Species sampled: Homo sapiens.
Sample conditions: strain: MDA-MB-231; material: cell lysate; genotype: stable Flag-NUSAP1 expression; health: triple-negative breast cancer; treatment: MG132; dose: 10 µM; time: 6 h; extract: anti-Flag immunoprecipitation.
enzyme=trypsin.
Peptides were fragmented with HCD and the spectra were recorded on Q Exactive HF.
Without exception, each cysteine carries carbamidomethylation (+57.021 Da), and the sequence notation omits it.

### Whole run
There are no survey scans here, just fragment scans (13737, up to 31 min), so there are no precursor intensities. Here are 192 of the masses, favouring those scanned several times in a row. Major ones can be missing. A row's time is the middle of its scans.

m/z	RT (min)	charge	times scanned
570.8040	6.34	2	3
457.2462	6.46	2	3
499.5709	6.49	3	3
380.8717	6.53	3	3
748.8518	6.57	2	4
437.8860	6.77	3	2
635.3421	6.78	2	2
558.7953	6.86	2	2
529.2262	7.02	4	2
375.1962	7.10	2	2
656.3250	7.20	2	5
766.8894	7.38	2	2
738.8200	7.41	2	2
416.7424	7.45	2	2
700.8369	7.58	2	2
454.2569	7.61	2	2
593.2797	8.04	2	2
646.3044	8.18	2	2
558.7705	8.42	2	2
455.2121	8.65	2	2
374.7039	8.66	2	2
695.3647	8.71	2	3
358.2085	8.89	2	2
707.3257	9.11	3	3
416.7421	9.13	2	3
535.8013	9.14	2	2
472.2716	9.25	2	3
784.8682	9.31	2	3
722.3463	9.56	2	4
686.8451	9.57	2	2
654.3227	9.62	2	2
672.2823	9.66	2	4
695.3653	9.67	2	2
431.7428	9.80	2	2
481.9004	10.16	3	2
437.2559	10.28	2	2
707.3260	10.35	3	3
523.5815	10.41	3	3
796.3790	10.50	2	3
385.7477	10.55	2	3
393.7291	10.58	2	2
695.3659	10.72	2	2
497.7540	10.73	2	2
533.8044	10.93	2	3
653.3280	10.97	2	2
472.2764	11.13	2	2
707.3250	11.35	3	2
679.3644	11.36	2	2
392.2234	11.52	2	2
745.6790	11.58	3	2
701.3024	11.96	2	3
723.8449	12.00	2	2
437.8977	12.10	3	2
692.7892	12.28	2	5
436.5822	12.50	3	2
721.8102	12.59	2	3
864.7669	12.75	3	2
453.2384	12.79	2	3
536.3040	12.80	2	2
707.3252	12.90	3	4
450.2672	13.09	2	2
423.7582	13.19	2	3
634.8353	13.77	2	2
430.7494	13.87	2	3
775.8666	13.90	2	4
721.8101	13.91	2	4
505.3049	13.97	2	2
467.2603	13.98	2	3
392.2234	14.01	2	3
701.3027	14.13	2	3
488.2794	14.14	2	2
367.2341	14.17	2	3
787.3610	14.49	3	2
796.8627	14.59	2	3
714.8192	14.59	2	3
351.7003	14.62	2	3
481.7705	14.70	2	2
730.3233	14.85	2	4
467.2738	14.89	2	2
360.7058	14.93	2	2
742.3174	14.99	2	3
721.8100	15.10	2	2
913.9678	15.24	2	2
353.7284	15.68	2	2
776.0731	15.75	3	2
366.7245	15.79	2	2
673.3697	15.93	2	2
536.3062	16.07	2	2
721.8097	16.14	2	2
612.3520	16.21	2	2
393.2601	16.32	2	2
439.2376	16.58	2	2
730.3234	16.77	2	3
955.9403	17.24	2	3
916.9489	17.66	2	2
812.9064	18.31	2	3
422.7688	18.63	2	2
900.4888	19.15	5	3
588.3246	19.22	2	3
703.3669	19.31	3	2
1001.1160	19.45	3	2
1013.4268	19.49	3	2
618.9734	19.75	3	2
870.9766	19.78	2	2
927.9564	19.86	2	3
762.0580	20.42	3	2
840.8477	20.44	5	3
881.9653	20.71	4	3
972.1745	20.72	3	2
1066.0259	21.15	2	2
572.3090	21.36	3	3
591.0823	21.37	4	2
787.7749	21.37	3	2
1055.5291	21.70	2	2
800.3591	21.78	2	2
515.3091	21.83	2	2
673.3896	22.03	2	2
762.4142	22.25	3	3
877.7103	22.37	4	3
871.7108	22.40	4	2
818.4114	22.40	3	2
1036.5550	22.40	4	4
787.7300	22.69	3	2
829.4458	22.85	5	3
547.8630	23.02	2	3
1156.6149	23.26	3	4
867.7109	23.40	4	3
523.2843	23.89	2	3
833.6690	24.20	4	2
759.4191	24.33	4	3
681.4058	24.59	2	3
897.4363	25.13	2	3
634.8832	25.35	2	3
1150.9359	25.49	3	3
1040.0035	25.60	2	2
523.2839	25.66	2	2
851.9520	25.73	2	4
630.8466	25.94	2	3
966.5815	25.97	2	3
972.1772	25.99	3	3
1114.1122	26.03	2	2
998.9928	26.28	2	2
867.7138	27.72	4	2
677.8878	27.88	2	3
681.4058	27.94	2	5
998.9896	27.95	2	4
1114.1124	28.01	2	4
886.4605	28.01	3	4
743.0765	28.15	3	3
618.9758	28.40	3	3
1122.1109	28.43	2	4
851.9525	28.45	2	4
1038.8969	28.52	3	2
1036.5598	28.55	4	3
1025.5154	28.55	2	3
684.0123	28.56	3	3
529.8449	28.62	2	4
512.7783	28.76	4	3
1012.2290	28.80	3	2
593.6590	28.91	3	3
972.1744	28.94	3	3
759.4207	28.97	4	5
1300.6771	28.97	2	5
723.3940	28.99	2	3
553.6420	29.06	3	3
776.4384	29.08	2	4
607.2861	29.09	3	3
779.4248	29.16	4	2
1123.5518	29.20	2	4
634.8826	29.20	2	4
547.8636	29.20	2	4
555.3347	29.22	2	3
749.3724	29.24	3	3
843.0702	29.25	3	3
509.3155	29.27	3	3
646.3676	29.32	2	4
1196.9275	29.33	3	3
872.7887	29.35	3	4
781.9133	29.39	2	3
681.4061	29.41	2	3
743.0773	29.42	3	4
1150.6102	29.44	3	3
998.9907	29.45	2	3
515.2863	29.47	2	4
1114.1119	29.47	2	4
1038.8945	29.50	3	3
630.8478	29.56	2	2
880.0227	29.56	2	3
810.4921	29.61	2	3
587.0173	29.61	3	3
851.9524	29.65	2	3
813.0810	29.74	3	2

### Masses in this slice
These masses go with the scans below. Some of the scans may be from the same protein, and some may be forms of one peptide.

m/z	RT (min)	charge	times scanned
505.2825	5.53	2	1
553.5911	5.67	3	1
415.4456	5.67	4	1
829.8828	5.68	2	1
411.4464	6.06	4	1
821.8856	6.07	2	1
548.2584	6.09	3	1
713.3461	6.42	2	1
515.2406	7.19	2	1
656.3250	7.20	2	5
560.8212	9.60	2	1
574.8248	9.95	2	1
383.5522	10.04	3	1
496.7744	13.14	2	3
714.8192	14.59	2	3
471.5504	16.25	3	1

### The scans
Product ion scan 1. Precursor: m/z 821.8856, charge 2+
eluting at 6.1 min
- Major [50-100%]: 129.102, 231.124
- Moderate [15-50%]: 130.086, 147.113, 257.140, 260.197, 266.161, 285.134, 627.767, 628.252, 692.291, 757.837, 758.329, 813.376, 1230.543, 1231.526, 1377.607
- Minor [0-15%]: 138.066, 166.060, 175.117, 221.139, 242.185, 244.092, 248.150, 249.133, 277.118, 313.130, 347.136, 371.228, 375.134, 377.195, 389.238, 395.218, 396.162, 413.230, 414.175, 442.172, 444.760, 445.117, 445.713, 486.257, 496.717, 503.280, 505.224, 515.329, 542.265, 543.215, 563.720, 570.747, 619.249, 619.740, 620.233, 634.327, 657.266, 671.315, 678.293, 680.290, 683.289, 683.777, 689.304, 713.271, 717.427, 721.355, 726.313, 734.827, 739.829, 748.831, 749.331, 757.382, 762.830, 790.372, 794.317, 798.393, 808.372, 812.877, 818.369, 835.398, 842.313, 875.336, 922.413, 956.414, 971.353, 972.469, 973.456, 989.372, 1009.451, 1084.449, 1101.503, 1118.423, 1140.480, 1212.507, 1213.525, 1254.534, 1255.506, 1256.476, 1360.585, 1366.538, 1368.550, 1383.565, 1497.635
Fragment annotation: 129.10 y1-H2O+; 130.09 y1-NH3+; 147.11 y1+; 242.19 y2-H2O+; 244.09 internal-NE; 248.15 b2-H2O+; 249.13 b2-NH3+; 257.14 internal-HF-CO; 260.20 y2+; 266.16 b2+; 277.12 internal-FE; 285.13 internal-HF; 371.23 y3-H2O+; 375.13 internal-MNE; 389.24 y3+; 395.22 b3-H2O+; 413.23 b3+; 414.18 internal-HFE; 486.26 y4-NH3+; 496.72 b8-NH3++; 503.28 y4+; 505.22 b8++; 542.27 b4+; 543.22 internal-HFEE; 570.75 b9++; 619.25 b10-NH3++; 627.77 b10++; 634.33 y5+; 671.32 b5+; 683.29 b11-H2O++; 683.78 b11-NH3++; 689.30 y11++; 692.29 b11++; 721.36 y6+; 739.83 b12-H2O++; 748.83 b12++; 749.33 y12-NH3++; 757.84 y12++; 790.37 b6-H2O+; 808.37 b6+; 812.88 precursor-H2O++; 813.38 precursor-NH3++; 818.37 y7-NH3+; 835.40 y7+; 922.41 b7+; 972.47 y8+; 1009.45 b8+; 1101.50 y9+; 1140.48 b9+; 1213.53 y10-NH3+; 1230.54 y10+; 1254.53 b10+; 1360.59 y11-NH3+; 1366.54 b11-NH3+; 1377.61 y11+; 1383.57 b11+; 1497.64 y12-NH3+
Call: KHFEEHNSMNELK, high, 99%
Source protein: Nucleolar and spindle-associated protein 1 (NUSAP1, Q9BXS6)

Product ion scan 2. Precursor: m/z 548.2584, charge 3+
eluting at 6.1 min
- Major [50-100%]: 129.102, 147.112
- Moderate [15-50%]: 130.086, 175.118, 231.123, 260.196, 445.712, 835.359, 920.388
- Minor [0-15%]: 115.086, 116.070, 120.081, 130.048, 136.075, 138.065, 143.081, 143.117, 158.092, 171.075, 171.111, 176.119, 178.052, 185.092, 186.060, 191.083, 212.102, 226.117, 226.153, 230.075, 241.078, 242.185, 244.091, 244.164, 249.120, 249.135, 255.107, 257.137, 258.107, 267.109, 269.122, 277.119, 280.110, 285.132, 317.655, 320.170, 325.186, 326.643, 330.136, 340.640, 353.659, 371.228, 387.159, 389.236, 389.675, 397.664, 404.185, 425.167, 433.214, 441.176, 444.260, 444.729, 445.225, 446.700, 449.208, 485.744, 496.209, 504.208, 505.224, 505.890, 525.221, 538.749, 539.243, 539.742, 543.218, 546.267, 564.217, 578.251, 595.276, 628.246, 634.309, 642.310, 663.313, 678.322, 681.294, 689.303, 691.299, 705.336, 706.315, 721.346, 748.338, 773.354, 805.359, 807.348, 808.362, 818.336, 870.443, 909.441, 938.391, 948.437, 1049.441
Same neutral mass as scan 1, in a different charge state and at about the same time. Recurring here: scan 1's b6+, b8++, y1+, y2+, y3+, y6+ and y11++.
Fragment annotation: 120.08 imm(F); 129.10 y1-H2O+; 130.09 y1-NH3+; 147.11 y1+; 242.19 y2-H2O+; 249.14 b2-NH3+; 260.20 y2+; 371.23 y3-H2O+; 389.24 y3+; 496.21 b8-H2O++; 505.22 b8++; 634.31 y5+; 689.30 y11++; 721.35 y6+; 808.36 b6+
Call: KHFEEHNSMNELK, high, 99%
Source protein: Nucleolar and spindle-associated protein 1 (NUSAP1, Q9BXS6)

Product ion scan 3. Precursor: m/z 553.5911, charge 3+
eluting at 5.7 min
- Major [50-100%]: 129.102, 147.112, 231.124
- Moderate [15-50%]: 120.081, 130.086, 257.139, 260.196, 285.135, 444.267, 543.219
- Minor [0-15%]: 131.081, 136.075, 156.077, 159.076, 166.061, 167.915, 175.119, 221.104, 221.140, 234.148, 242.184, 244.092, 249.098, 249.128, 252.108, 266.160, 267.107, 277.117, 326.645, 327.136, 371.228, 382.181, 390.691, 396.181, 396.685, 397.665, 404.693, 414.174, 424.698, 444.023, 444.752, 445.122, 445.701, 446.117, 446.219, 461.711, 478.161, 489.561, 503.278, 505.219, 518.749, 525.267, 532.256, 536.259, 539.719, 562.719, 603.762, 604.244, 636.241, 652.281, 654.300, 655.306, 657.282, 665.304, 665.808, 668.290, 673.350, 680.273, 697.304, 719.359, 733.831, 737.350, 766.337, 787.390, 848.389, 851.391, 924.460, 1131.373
Relative to scan 1, the neutral mass is about 15.99 Da heavier. Recurring here: that scan's b2+, y1+, y2+ and y4+. Moved by the same mass, divided by the ion's charge: that scan's y6+ to 737.35, y7+ to 851.39, y11++ to 697.30.
Fragment annotation: 120.08 imm(F); 129.10 y1-H2O+; 130.09 y1-NH3+; 147.11 y1+; 242.18 y2-H2O+; 260.20 y2+; 266.16 b2+; 371.23 y3-H2O+; 404.69 b6++; 414.17 internal-HFE; 461.71 b7++; 478.16 internal-SM(ox)NE; 503.28 y4+; 532.26 precursor-CH4SO+++; 543.22 internal-HFEE; 665.30 y11-CH4SO++; 665.81 y11-CH4SO++ iso1; 673.35 y6-CH4SO+; 697.30 y11++; 737.35 y6+; 787.39 y7-CH4SO+; 851.39 y7+
Call: KHFEEHNSM(ox)NELK, high, 99%
Source protein: Nucleolar and spindle-associated protein 1 (NUSAP1, Q9BXS6)

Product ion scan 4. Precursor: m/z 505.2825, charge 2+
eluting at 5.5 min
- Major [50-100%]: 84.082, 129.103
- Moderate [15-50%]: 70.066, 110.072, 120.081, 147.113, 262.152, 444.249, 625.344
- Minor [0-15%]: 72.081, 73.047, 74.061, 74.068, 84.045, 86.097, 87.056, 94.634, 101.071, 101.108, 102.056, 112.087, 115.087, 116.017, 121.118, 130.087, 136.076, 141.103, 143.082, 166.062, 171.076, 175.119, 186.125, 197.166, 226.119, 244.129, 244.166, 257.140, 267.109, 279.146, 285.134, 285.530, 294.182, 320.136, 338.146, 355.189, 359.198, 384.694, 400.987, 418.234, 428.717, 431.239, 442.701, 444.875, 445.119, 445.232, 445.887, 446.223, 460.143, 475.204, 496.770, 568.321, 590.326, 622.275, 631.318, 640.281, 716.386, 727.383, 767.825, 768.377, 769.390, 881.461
Fragment annotation: 84.05 imm(E-H2O); 84.08 imm(K-NH3); 86.10 imm(L/I); 101.11 a1+; 102.06 imm(E); 110.07 imm(H); 120.08 imm(F); 129.10 y1-H2O+; 130.09 y1-NH3+; 147.11 y1+; 294.18 y2+; 320.14 internal-HEA-H2O; 338.15 internal-HEA; 384.69 y6++; 431.24 y3+; 475.20 internal-HEAH; 496.77 precursor-NH3++; 631.32 y5+; 716.39 b6+; 768.38 y6+; 881.46 y7+
Call: KLHEAHFK, high, 99%
Source protein: Nucleolar and spindle-associated protein 1 (NUSAP1, Q9BXS6)

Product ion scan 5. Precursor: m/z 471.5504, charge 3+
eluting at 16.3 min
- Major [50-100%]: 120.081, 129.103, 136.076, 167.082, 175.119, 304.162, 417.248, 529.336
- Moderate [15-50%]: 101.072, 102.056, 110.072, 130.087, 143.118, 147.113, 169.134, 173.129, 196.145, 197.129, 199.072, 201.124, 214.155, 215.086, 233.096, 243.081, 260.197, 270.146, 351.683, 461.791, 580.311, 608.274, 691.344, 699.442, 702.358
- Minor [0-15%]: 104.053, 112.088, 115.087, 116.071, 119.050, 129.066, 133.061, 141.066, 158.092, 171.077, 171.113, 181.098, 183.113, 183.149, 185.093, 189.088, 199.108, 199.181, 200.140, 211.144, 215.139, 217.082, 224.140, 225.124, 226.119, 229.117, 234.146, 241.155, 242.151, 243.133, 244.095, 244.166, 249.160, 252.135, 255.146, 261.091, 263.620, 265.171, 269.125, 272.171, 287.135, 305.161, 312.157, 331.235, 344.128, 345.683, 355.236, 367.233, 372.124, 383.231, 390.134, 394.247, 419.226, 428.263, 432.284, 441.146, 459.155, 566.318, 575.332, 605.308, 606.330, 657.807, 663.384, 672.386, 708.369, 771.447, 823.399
Fragment annotation: 101.07 imm(Q); 102.06 a1+; 104.05 imm(M); 112.09 imm(R-NH3); 136.08 imm(Y); 158.09 y1-NH3+; 175.12 y1+; 233.10 a2+; 243.08 b2-H2O+; 261.09 b2+; 287.14 y2-NH3+; 304.16 y2+; 345.68 y5-H2O++; 372.12 b3-H2O+; 390.13 b3+; 417.25 y3+; 459.16 b4-H2O+; 580.31 y4+; 691.34 y5-NH3+; 708.37 y5+; 823.40 y6+
Call: EMESIDQYIER, high, 99%
Source protein: Nucleolar and spindle-associated protein 1 (NUSAP1, Q9BXS6)
Likely interfering peptide: QLGLPTALK, 2+, precursor 470.79. Ions: 147.11 y1+; 242.15 b2+; 260.20 y2+; 331.24 y3+; 432.28 y4+; 529.34 y5+; 699.44 y7+

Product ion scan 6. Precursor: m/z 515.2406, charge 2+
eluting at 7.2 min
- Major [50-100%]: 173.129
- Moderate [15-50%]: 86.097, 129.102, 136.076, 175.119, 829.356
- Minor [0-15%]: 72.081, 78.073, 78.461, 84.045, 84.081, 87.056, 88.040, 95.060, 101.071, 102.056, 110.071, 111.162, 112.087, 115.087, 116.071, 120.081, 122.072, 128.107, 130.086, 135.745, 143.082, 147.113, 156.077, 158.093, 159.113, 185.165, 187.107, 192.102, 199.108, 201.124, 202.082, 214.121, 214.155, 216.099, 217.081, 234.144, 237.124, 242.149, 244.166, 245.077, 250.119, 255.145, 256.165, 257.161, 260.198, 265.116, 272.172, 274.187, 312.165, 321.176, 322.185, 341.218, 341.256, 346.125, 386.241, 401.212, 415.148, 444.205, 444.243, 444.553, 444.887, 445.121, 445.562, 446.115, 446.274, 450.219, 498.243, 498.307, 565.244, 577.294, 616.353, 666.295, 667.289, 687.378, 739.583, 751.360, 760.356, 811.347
Fragment annotation: 84.05 imm(E-H2O); 84.08 imm(K-NH3); 86.10 imm(L/I); 88.04 imm(D); 102.06 imm(E); 129.10 y1-H2O+; 130.09 y1-NH3+; 136.08 imm(Y); 147.11 y1+; 173.13 a2+; 201.12 b2+; 217.08 internal-TD; 234.14 y2+; 237.12 internal-YT-CO; 245.08 internal-DE; 265.12 internal-YT; 321.18 y3+; 346.13 internal-TDE; 450.22 y4+; 565.24 y5+; 666.30 y6+; 811.35 y7-H2O+; 829.36 y7+
Call: SLYTDESSK, high, 99%
Source protein: Nucleolar and spindle-associated protein 1 (NUSAP1, Q9BXS6)

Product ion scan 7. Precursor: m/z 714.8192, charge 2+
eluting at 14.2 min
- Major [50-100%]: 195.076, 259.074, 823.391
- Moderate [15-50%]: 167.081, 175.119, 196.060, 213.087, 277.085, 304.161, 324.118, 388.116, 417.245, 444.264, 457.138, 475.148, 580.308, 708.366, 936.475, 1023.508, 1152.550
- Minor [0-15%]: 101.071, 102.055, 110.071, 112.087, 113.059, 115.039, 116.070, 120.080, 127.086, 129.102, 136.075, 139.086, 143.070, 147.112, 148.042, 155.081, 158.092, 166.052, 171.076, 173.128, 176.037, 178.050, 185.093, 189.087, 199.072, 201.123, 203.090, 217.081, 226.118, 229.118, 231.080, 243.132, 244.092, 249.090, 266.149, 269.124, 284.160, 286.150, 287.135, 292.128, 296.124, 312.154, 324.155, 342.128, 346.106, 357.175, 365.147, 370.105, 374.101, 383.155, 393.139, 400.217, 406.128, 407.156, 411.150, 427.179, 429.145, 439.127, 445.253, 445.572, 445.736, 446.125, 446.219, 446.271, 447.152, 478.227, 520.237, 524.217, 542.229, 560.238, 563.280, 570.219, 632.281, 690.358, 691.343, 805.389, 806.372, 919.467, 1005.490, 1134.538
Relative to scan 5, the neutral mass is about 15.99 Da heavier. Recurring here: that scan's y1+, y2+, y3+, y4+, y5+ and y6+. Shifted by that mass: that scan's b2+ to 277.09, b3+ to 406.13.
Fragment annotation: 101.07 imm(Q); 102.06 a1+; 112.09 imm(R-NH3); 136.08 imm(Y); 158.09 y1-NH3+; 173.13 internal-SI-CO; 175.12 y1+; 189.09 internal-ES-CO; 199.07 internal-ES-H2O; 201.12 internal-SI; 213.09 b2-CH4SO+; 217.08 internal-ES; 229.12 internal-ID; 243.13 internal-IE; 244.09 internal-DQ; 249.09 a2+; 259.07 b2-H2O+; 277.09 b2+; 286.15 y2-H2O+; 287.14 y2-NH3+; 292.13 internal-QY; 304.16 y2+; 342.13 b3-CH4SO+; 357.18 internal-IDQ; 388.12 b3-H2O+; 400.22 y3-NH3+; 406.13 b3+; 407.16 internal-DQY; 417.25 y3+; 475.15 b4-H2O+; 520.24 internal-IDQY; 563.28 y4-NH3+; 580.31 y4+; 690.36 y5-H2O+; 691.34 y5-NH3+; 708.37 y5+; 805.39 y6-H2O+; 806.37 y6-NH3+; 823.39 y6+; 936.48 y7+; 1005.49 y8-H2O+; 1023.51 y8+; 1134.54 y9-H2O+; 1152.55 y9+
Call: EM(ox)ESIDQYIER, high, 99%
Source protein: Nucleolar and spindle-associated protein 1 (NUSAP1, Q9BXS6)

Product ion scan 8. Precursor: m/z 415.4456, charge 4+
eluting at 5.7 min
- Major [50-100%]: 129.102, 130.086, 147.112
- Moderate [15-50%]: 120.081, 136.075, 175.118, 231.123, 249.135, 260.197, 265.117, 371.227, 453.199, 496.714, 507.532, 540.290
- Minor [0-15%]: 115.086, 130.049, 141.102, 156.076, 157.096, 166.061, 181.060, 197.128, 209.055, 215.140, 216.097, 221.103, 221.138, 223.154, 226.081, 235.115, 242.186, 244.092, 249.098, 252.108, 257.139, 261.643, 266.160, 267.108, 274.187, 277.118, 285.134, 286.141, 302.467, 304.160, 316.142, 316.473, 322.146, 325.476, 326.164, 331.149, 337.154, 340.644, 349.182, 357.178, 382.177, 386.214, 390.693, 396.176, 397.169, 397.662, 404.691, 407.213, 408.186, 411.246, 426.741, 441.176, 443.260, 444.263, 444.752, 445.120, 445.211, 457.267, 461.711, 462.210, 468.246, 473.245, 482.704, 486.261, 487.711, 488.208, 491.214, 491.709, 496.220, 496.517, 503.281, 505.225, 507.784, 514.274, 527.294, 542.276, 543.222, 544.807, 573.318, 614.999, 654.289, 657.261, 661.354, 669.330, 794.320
Same neutral mass as scan 3, in a different charge state and at about the same time. Recurring here: scan 3's b2+, b6++, b7++, y1+, y2+ and y4+.
Fragment annotation: 120.08 imm(F); 129.10 y1-H2O+; 130.09 y1-NH3+; 147.11 y1+; 242.19 y2-H2O+; 249.14 b2-NH3+; 260.20 y2+; 266.16 b2+; 337.15 b8+++; 357.18 internal-NEL; 371.23 y3-H2O+; 396.18 b6-NH3++; 404.69 b6++; 453.20 b7-NH3++; 461.71 b7++; 496.22 b8-H2O++; 496.71 b8-NH3++; 503.28 y4+; 505.23 b8++; 514.27 a4+; 542.28 b4+; 543.22 internal-HFEE; 654.29 b5-NH3+
Call: KHFEEHNSM(ox)NELK, high, 99%
Source protein: Nucleolar and spindle-associated protein 1 (NUSAP1, Q9BXS6)

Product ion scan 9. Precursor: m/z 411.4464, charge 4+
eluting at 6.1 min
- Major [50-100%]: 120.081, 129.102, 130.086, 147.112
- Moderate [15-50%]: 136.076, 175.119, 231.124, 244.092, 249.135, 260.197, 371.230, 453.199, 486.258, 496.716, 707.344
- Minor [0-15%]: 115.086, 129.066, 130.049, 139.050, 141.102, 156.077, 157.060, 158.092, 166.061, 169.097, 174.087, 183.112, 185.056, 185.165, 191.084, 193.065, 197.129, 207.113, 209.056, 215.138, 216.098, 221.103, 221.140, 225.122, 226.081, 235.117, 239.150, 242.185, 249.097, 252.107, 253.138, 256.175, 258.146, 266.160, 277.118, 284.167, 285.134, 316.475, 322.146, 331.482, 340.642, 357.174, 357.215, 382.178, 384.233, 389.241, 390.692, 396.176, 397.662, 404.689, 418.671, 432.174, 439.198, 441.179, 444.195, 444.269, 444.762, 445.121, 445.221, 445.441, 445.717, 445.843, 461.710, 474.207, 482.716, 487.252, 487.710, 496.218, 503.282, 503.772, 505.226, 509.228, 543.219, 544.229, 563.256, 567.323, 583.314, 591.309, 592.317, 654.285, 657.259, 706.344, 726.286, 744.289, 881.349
Same neutral mass as scan 1, at another charge and at about the same time. Recurring here: scan 1's b2+, b8++, y1+, y2+, y3+ and y4+.
Fragment annotation: 120.08 imm(F); 129.10 y1-H2O+; 130.09 y1-NH3+; 147.11 y1+; 242.19 y2-H2O+; 249.14 b2-NH3+; 260.20 y2+; 266.16 b2+; 357.17 internal-NEL; 371.23 y3-H2O+; 389.24 y3+; 396.18 b6-NH3++; 404.69 b6++; 453.20 b7-NH3++; 461.71 b7++; 486.26 y4-NH3+; 496.22 b8-H2O++; 496.72 b8-NH3++; 503.28 y4+; 505.23 b8++; 543.22 internal-HFEE; 654.29 b5-NH3+
Call: KHFEEHNSMNELK, high, 99%
Source protein: Nucleolar and spindle-associated protein 1 (NUSAP1, Q9BXS6)

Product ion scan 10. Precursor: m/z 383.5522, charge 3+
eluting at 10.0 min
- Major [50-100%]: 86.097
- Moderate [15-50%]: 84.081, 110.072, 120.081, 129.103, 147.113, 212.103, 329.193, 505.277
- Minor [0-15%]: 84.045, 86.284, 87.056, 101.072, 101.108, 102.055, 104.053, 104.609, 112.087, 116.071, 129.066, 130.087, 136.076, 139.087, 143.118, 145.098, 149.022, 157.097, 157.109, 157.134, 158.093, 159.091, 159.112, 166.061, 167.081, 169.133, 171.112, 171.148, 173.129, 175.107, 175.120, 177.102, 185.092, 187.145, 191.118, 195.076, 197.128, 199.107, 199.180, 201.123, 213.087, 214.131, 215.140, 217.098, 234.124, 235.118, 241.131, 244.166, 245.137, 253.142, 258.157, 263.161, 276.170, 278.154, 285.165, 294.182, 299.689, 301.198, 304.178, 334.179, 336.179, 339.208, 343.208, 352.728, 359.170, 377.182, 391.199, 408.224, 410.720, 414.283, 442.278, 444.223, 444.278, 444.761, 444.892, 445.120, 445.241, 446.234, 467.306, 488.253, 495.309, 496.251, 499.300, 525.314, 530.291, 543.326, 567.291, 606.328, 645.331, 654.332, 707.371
Fragment annotation: 84.08 imm(K-NH3); 86.10 imm(L/I); 87.06 imm(N); 101.11 imm(K); 112.09 imm(R-NH3); 120.08 imm(F); 129.10 y1-H2O+; 130.09 y1-NH3+; 147.11 y1+; 171.11 internal-TP-CO; 187.15 internal-IT-CO; 197.13 internal-IT-H2O; 199.11 internal-TP; 212.10 internal-PN; 215.14 internal-IT; 241.13 b2-NH3+; 253.14 y4++; 258.16 b2+; 263.16 b5-H2O++; 276.17 y2-H2O+; 294.18 y2+; 301.20 a3+; 329.19 b3+; 359.17 internal-PNF; 391.20 y3-NH3+; 408.22 y3+; 414.28 a4+; 442.28 b4+; 488.25 y4-NH3+; 505.28 y4+; 525.31 b5-H2O+; 543.33 b5+; 606.33 y5+; 707.37 y6+
Call: RTAITTPNFK, high, 99%
Source protein: Nucleolar and spindle-associated protein 1 (NUSAP1, Q9BXS6)

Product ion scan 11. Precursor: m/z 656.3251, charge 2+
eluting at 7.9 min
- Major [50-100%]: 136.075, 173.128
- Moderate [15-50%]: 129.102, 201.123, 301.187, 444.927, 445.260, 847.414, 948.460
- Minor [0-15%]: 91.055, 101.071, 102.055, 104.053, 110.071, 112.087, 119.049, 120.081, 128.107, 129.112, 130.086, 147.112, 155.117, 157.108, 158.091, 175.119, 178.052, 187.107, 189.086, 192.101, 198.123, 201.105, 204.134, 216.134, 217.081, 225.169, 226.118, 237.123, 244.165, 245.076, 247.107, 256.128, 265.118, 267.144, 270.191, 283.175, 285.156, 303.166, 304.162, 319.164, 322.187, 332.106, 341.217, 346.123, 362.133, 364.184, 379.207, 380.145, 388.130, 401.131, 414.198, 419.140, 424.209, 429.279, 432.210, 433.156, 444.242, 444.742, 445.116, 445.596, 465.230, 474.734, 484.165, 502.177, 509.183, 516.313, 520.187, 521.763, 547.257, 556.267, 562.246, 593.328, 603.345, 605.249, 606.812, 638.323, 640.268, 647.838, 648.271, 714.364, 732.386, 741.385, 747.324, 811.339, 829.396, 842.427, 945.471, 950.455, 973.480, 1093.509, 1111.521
Against scan 6, this peptide measures about 282.17 Da heavier. The peaks in common include scan 6's b2+ and y1+. Shifted by that mass: scan 6's y2+ to 516.31 (y5+ here), y3+ to 603.35 (y6+ here), y4+ to 732.39 (y7+ here), y5+ to 847.41 (y8+ here), y6+ to 948.46 (y9+ here).
Fragment annotation: 102.06 imm(E); 129.10 y1-H2O+; 130.09 y1-NH3+; 136.08 imm(Y); 147.11 y1+; 173.13 a2+; 187.11 y2-NH3+; 189.09 internal-TD-CO; 198.12 internal-SK-H2O; 201.12 b2+; 204.13 y2+; 216.13 internal-SK; 217.08 internal-TD; 237.12 internal-YT-CO; 245.08 internal-DE; 247.11 internal-YT-H2O; 265.12 internal-YT; 283.18 y3-H2O+; 285.16 internal-SSK-H2O; 301.19 y3+; 303.17 internal-SSK; 332.11 internal-DES; 346.12 internal-TDE; 362.13 internal-YTD-H2O; 364.18 b3+; 380.15 internal-YTD; 419.14 internal-DESS; 424.21 y8++; 429.28 y4+; 432.21 internal-ESSK; 433.16 internal-TDES; 465.23 b4+; 474.73 y9++; 509.18 internal-YTDE; 516.31 y5+; 547.26 y10-H2O++; 556.27 y10++; 562.25 b5-H2O+; 603.35 y6+; 732.39 y7+; 829.40 y8-H2O+; 847.41 y8+; 948.46 y9+; 1093.51 y10-H2O+; 1111.52 y10+
Call: SLYTDESSKPGK, high, 99%
Source protein: Nucleolar and spindle-associated protein 1 (NUSAP1, Q9BXS6)

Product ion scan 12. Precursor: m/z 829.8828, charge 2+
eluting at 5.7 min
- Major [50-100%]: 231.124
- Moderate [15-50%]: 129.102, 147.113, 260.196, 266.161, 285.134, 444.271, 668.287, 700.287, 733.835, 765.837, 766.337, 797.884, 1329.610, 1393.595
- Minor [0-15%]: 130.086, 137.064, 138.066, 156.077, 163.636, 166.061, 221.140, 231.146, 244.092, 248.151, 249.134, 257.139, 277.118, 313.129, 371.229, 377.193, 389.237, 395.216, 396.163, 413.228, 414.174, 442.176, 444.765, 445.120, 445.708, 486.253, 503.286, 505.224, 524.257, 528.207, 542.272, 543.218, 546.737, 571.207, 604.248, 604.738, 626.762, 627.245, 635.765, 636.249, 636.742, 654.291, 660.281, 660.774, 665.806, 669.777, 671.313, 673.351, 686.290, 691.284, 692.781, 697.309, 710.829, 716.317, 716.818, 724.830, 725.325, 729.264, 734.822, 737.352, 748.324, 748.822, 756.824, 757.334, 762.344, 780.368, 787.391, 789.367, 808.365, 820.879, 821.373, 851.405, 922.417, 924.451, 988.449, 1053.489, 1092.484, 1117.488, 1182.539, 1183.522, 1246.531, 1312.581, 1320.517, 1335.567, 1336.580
Same neutral mass as scan 3, in a different charge state and at about the same time. Shared peaks include that scan's b2+, y1+, y2+, y4+, y6+, y7+ and y11++.
Fragment annotation: 129.10 y1-H2O+; 130.09 y1-NH3+; 147.11 y1+; 248.15 b2-H2O+; 249.13 b2-NH3+; 260.20 y2+; 266.16 b2+; 371.23 y3-H2O+; 389.24 y3+; 395.22 b3-H2O+; 396.16 internal-HFE-H2O; 413.23 b3+; 414.17 internal-HFE; 486.25 y4-NH3+; 503.29 y4+; 505.22 b8++; 524.26 b4-H2O+; 542.27 b4+; 543.22 internal-HFEE; 626.76 b10-H2O++; 627.25 b10-NH3++; 635.77 b10++; 654.29 b5-NH3+; 671.31 b5+; 673.35 y6-CH4SO+; 691.28 b11-H2O++; 697.31 y11++; 700.29 b11++; 733.84 y12-CH4SO++; 737.35 y6+; 748.32 b12-NH3++; 748.82 b12-NH3++ iso1; 756.82 b12++; 757.33 y12-NH3++; 765.84 y12++; 766.34 y12++ iso1; 787.39 y7-CH4SO+; 797.88 precursor-CH4SO++; 808.37 b6+; 820.88 precursor-H2O++; 821.37 precursor-NH3++; 851.41 y7+; 922.42 b7+; 924.45 y8-CH4SO+; 988.45 y8+; 1053.49 y9-CH4SO+; 1092.48 b9-CH4SO+; 1117.49 y9+; 1182.54 y10-CH4SO+; 1246.53 y10+; 1329.61 y11-CH4SO+; 1335.57 b11-CH4SO+; 1336.58 b11-CH4SO+ iso1; 1393.60 y11+
Call: KHFEEHNSM(ox)NELK, high, 99%
Source protein: Nucleolar and spindle-associated protein 1 (NUSAP1, Q9BXS6)

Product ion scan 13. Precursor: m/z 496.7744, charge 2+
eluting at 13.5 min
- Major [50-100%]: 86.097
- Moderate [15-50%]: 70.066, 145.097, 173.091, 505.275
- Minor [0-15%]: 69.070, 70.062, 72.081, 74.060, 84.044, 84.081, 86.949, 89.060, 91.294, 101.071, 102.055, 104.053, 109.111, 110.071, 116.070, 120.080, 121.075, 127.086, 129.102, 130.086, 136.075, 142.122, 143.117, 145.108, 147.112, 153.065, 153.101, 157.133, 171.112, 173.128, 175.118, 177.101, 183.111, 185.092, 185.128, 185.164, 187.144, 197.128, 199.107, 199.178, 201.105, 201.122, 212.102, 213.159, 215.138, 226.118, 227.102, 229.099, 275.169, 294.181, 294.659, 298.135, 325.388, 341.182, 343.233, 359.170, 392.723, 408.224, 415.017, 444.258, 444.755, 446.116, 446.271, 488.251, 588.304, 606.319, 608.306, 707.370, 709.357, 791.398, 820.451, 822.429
Against scan 10, this peptide measures about 156.10 Da lighter. The peaks in common include that scan's y1+, y2+, y3+, y4+, y5+ and y6+. Shifted by that mass: that scan's b3+ to 173.09 (b2+ here).
Fragment annotation: 70.07 imm(P); 74.06 a1+; 84.08 imm(K-NH3); 86.10 imm(L/I); 120.08 imm(F); 129.10 y1-H2O+; 130.09 y1-NH3+; 145.10 a2+; 147.11 y1+; 157.13 internal-AI-CO; 171.11 internal-TP-CO; 173.09 b2+; 185.13 internal-AI; 187.14 internal-IT-CO; 197.13 internal-IT-H2O; 199.11 internal-TP; 212.10 internal-PN; 215.14 internal-IT; 294.18 y2+; 294.66 y5-H2O++; 359.17 internal-PNF; 408.22 y3+; 488.25 y4-NH3+; 505.28 y4+; 588.30 y5-H2O+; 606.32 y5+; 707.37 y6+; 820.45 y7+
Call: TAITTPNFK, high, 99%
Source protein: Nucleolar and spindle-associated protein 1 (NUSAP1, Q9BXS6)

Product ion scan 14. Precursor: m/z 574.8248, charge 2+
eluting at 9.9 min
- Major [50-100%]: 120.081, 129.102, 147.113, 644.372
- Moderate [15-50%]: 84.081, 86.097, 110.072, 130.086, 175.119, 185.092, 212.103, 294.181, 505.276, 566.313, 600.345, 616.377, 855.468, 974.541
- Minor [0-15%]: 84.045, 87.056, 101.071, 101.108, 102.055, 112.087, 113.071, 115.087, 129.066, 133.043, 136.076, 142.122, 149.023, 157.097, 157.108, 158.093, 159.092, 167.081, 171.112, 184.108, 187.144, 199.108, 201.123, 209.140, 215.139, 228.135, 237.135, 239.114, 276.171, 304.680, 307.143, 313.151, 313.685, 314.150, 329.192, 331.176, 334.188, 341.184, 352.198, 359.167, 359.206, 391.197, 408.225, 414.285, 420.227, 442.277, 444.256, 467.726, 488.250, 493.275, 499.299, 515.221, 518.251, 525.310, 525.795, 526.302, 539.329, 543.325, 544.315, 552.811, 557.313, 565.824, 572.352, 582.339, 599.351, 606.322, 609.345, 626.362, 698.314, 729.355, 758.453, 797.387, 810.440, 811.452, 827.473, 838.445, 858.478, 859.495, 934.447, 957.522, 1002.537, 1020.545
Same neutral mass as scan 10, in a different charge state and at about the same time. The peaks in common include that scan's b3+, b4+, b5+, y1+, y2+, y3+, y4+ and y5+.
Fragment annotation: 84.08 imm(K-NH3); 86.10 imm(L/I); 87.06 imm(N); 101.11 imm(K); 112.09 imm(R-NH3); 120.08 imm(F); 129.10 y1-H2O+; 130.09 y1-NH3+; 147.11 y1+; 171.11 internal-TP-CO; 184.11 internal-PN-CO; 187.14 internal-IT-CO; 199.11 internal-TP; 212.10 internal-PN; 215.14 internal-IT; 276.17 y2-H2O+; 294.18 y2+; 313.15 internal-TPN; 313.69 b6-H2O++; 329.19 b3+; 391.20 y3-NH3+; 408.23 y3+; 414.29 a4+; 442.28 b4+; 488.25 y4-NH3+; 505.28 y4+; 525.31 b5-H2O+; 526.30 b5-NH3+; 543.33 b5+; 565.82 precursor-H2O++; 566.31 precursor-NH3++; 606.32 y5+; 616.38 a6+; 626.36 b6-H2O+; 644.37 b6+; 827.47 a8+; 838.45 b8-NH3+; 855.47 b8+; 974.54 a9+; 1002.54 b9+
Call: RTAITTPNFK, high, 99%
Source protein: Nucleolar and spindle-associated protein 1 (NUSAP1, Q9BXS6)

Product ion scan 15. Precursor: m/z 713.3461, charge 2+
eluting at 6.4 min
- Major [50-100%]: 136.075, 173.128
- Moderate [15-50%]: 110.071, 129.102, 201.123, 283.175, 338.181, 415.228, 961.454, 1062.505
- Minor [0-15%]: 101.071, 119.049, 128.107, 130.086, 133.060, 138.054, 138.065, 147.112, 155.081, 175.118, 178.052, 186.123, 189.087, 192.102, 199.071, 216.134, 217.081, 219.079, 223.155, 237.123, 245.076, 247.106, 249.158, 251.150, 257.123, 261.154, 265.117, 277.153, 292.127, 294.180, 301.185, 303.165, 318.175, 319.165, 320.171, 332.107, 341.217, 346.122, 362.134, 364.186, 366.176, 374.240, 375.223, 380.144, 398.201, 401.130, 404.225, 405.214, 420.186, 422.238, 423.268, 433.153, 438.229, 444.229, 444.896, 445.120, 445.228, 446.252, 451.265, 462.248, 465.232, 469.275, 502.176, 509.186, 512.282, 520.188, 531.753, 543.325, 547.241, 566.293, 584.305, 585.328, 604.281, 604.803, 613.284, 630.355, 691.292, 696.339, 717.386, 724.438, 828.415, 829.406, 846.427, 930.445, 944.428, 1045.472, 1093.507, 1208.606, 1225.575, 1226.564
Against scan 11, the neutral mass is about 114.04 Da heavier. Shared peaks include scan 11's b2+, b3+ and b4+. Shifted by that mass: scan 11's y1+ to 261.15 (y2+ here), y2+ to 318.18 (y3+ here), y3+ to 415.23 (y4+ here), y4+ to 543.33 (y5+ here), y5+ to 630.36 (y6+ here).
Fragment annotation: 133.06 y1+; 136.08 imm(Y); 155.08 internal-PG; 173.13 a2+; 186.12 internal-GK; 189.09 internal-TD-CO; 199.07 internal-TD-H2O; 201.12 b2+; 216.13 internal-SK; 217.08 internal-TD; 237.12 internal-YT-CO; 245.08 internal-DE; 247.11 internal-YT-H2O; 249.16 internal-LY-CO; 261.15 y2+; 265.12 internal-YT; 277.15 internal-LY; 283.18 internal-KPG; 303.17 internal-SSK; 318.18 y3+; 332.11 internal-DES; 346.12 internal-TDE; 362.13 internal-YTD-H2O; 364.19 b3+; 380.14 internal-YTD; 398.20 y4-NH3+; 415.23 y4+; 433.15 internal-TDES; 465.23 b4+; 509.19 internal-YTDE; 531.75 y10++; 543.33 y5+; 604.28 y11-H2O++; 613.28 y11++; 630.36 y6+; 691.29 b6-H2O+; 717.39 y7+; 828.42 y8-H2O+; 829.41 y8-NH3+; 846.43 y8+; 944.43 y9-NH3+; 961.45 y9+; 1045.47 y10-NH3+; 1062.51 y10+; 1225.58 y11+
Call: SLYTDESSKPGKN, high, 99%
Source protein: Nucleolar and spindle-associated protein 1 (NUSAP1, Q9BXS6)

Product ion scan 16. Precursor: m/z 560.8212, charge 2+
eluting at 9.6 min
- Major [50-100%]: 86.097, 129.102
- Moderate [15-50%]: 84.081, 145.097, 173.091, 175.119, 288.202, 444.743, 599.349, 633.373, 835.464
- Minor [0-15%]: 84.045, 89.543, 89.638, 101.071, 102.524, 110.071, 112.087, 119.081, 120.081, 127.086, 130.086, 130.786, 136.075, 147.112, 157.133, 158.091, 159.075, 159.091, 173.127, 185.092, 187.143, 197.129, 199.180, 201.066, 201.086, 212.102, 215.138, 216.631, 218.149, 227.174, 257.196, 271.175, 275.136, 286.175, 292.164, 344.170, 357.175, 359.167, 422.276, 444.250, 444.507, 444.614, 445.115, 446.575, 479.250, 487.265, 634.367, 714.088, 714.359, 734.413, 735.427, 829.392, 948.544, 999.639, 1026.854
Compared with scan 13, the neutral mass is about 128.09 Da heavier. Shared peaks include scan 13's b2+ and y1+. Shifted by that mass: that scan's y2+ to 422.28 (y3+ here), y4+ to 633.37 (y5+ here), y5+ to 734.41 (y6+ here), y6+ to 835.46 (y7+ here), y7+ to 948.54 (y8+ here).
Fragment annotation: 84.08 imm(K-NH3); 86.10 imm(L/I); 120.08 imm(F); 129.10 y1-H2O+; 130.09 y1-NH3+; 145.10 a2+; 147.11 y1+; 173.09 b2+; 187.14 internal-IT-CO; 197.13 internal-IT-H2O; 212.10 internal-PN; 215.14 internal-IT; 257.20 y2-H2O+; 286.18 b3+; 359.17 internal-PNF; 422.28 y3+; 479.25 b9-NH3++; 487.27 internal-PNFK; 633.37 y5+; 734.41 y6+; 835.46 y7+; 948.54 y8+
Call: TAITTPNFKK, high, 99%
Source protein: Nucleolar and spindle-associated protein 1 (NUSAP1, Q9BXS6)

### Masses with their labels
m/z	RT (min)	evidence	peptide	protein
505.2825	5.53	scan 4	KLHEAHFK	NUSAP1
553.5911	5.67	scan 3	KHFEEHNSM(ox)NELK	NUSAP1
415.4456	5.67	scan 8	KHFEEHNSM(ox)NELK	NUSAP1
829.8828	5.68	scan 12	KHFEEHNSM(ox)NELK	NUSAP1
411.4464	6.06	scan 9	KHFEEHNSMNELK	NUSAP1
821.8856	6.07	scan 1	KHFEEHNSMNELK	NUSAP1
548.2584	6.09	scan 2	KHFEEHNSMNELK	NUSAP1
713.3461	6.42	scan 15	SLYTDESSKPGKN	NUSAP1
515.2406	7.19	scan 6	SLYTDESSK	NUSAP1
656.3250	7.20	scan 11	SLYTDESSKPGK	NUSAP1
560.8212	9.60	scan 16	TAITTPNFKK	NUSAP1
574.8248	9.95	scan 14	RTAITTPNFK	NUSAP1
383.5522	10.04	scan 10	RTAITTPNFK	NUSAP1
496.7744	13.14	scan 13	TAITTPNFK	NUSAP1
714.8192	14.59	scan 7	EM(ox)ESIDQYIER	NUSAP1
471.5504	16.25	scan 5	EMESIDQYIER	NUSAP1

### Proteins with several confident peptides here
- Scans 1, 2, 3, 4, 5, 6, 7, 8, 9, 10, 11, 12, 13, 14, 15 and 16: 9 peptides of Nucleolar and spindle-associated protein 1 (NUSAP1, Q9BXS6). These scans cover residues 163-175, 177-205 and 208-220 of its 441 residues.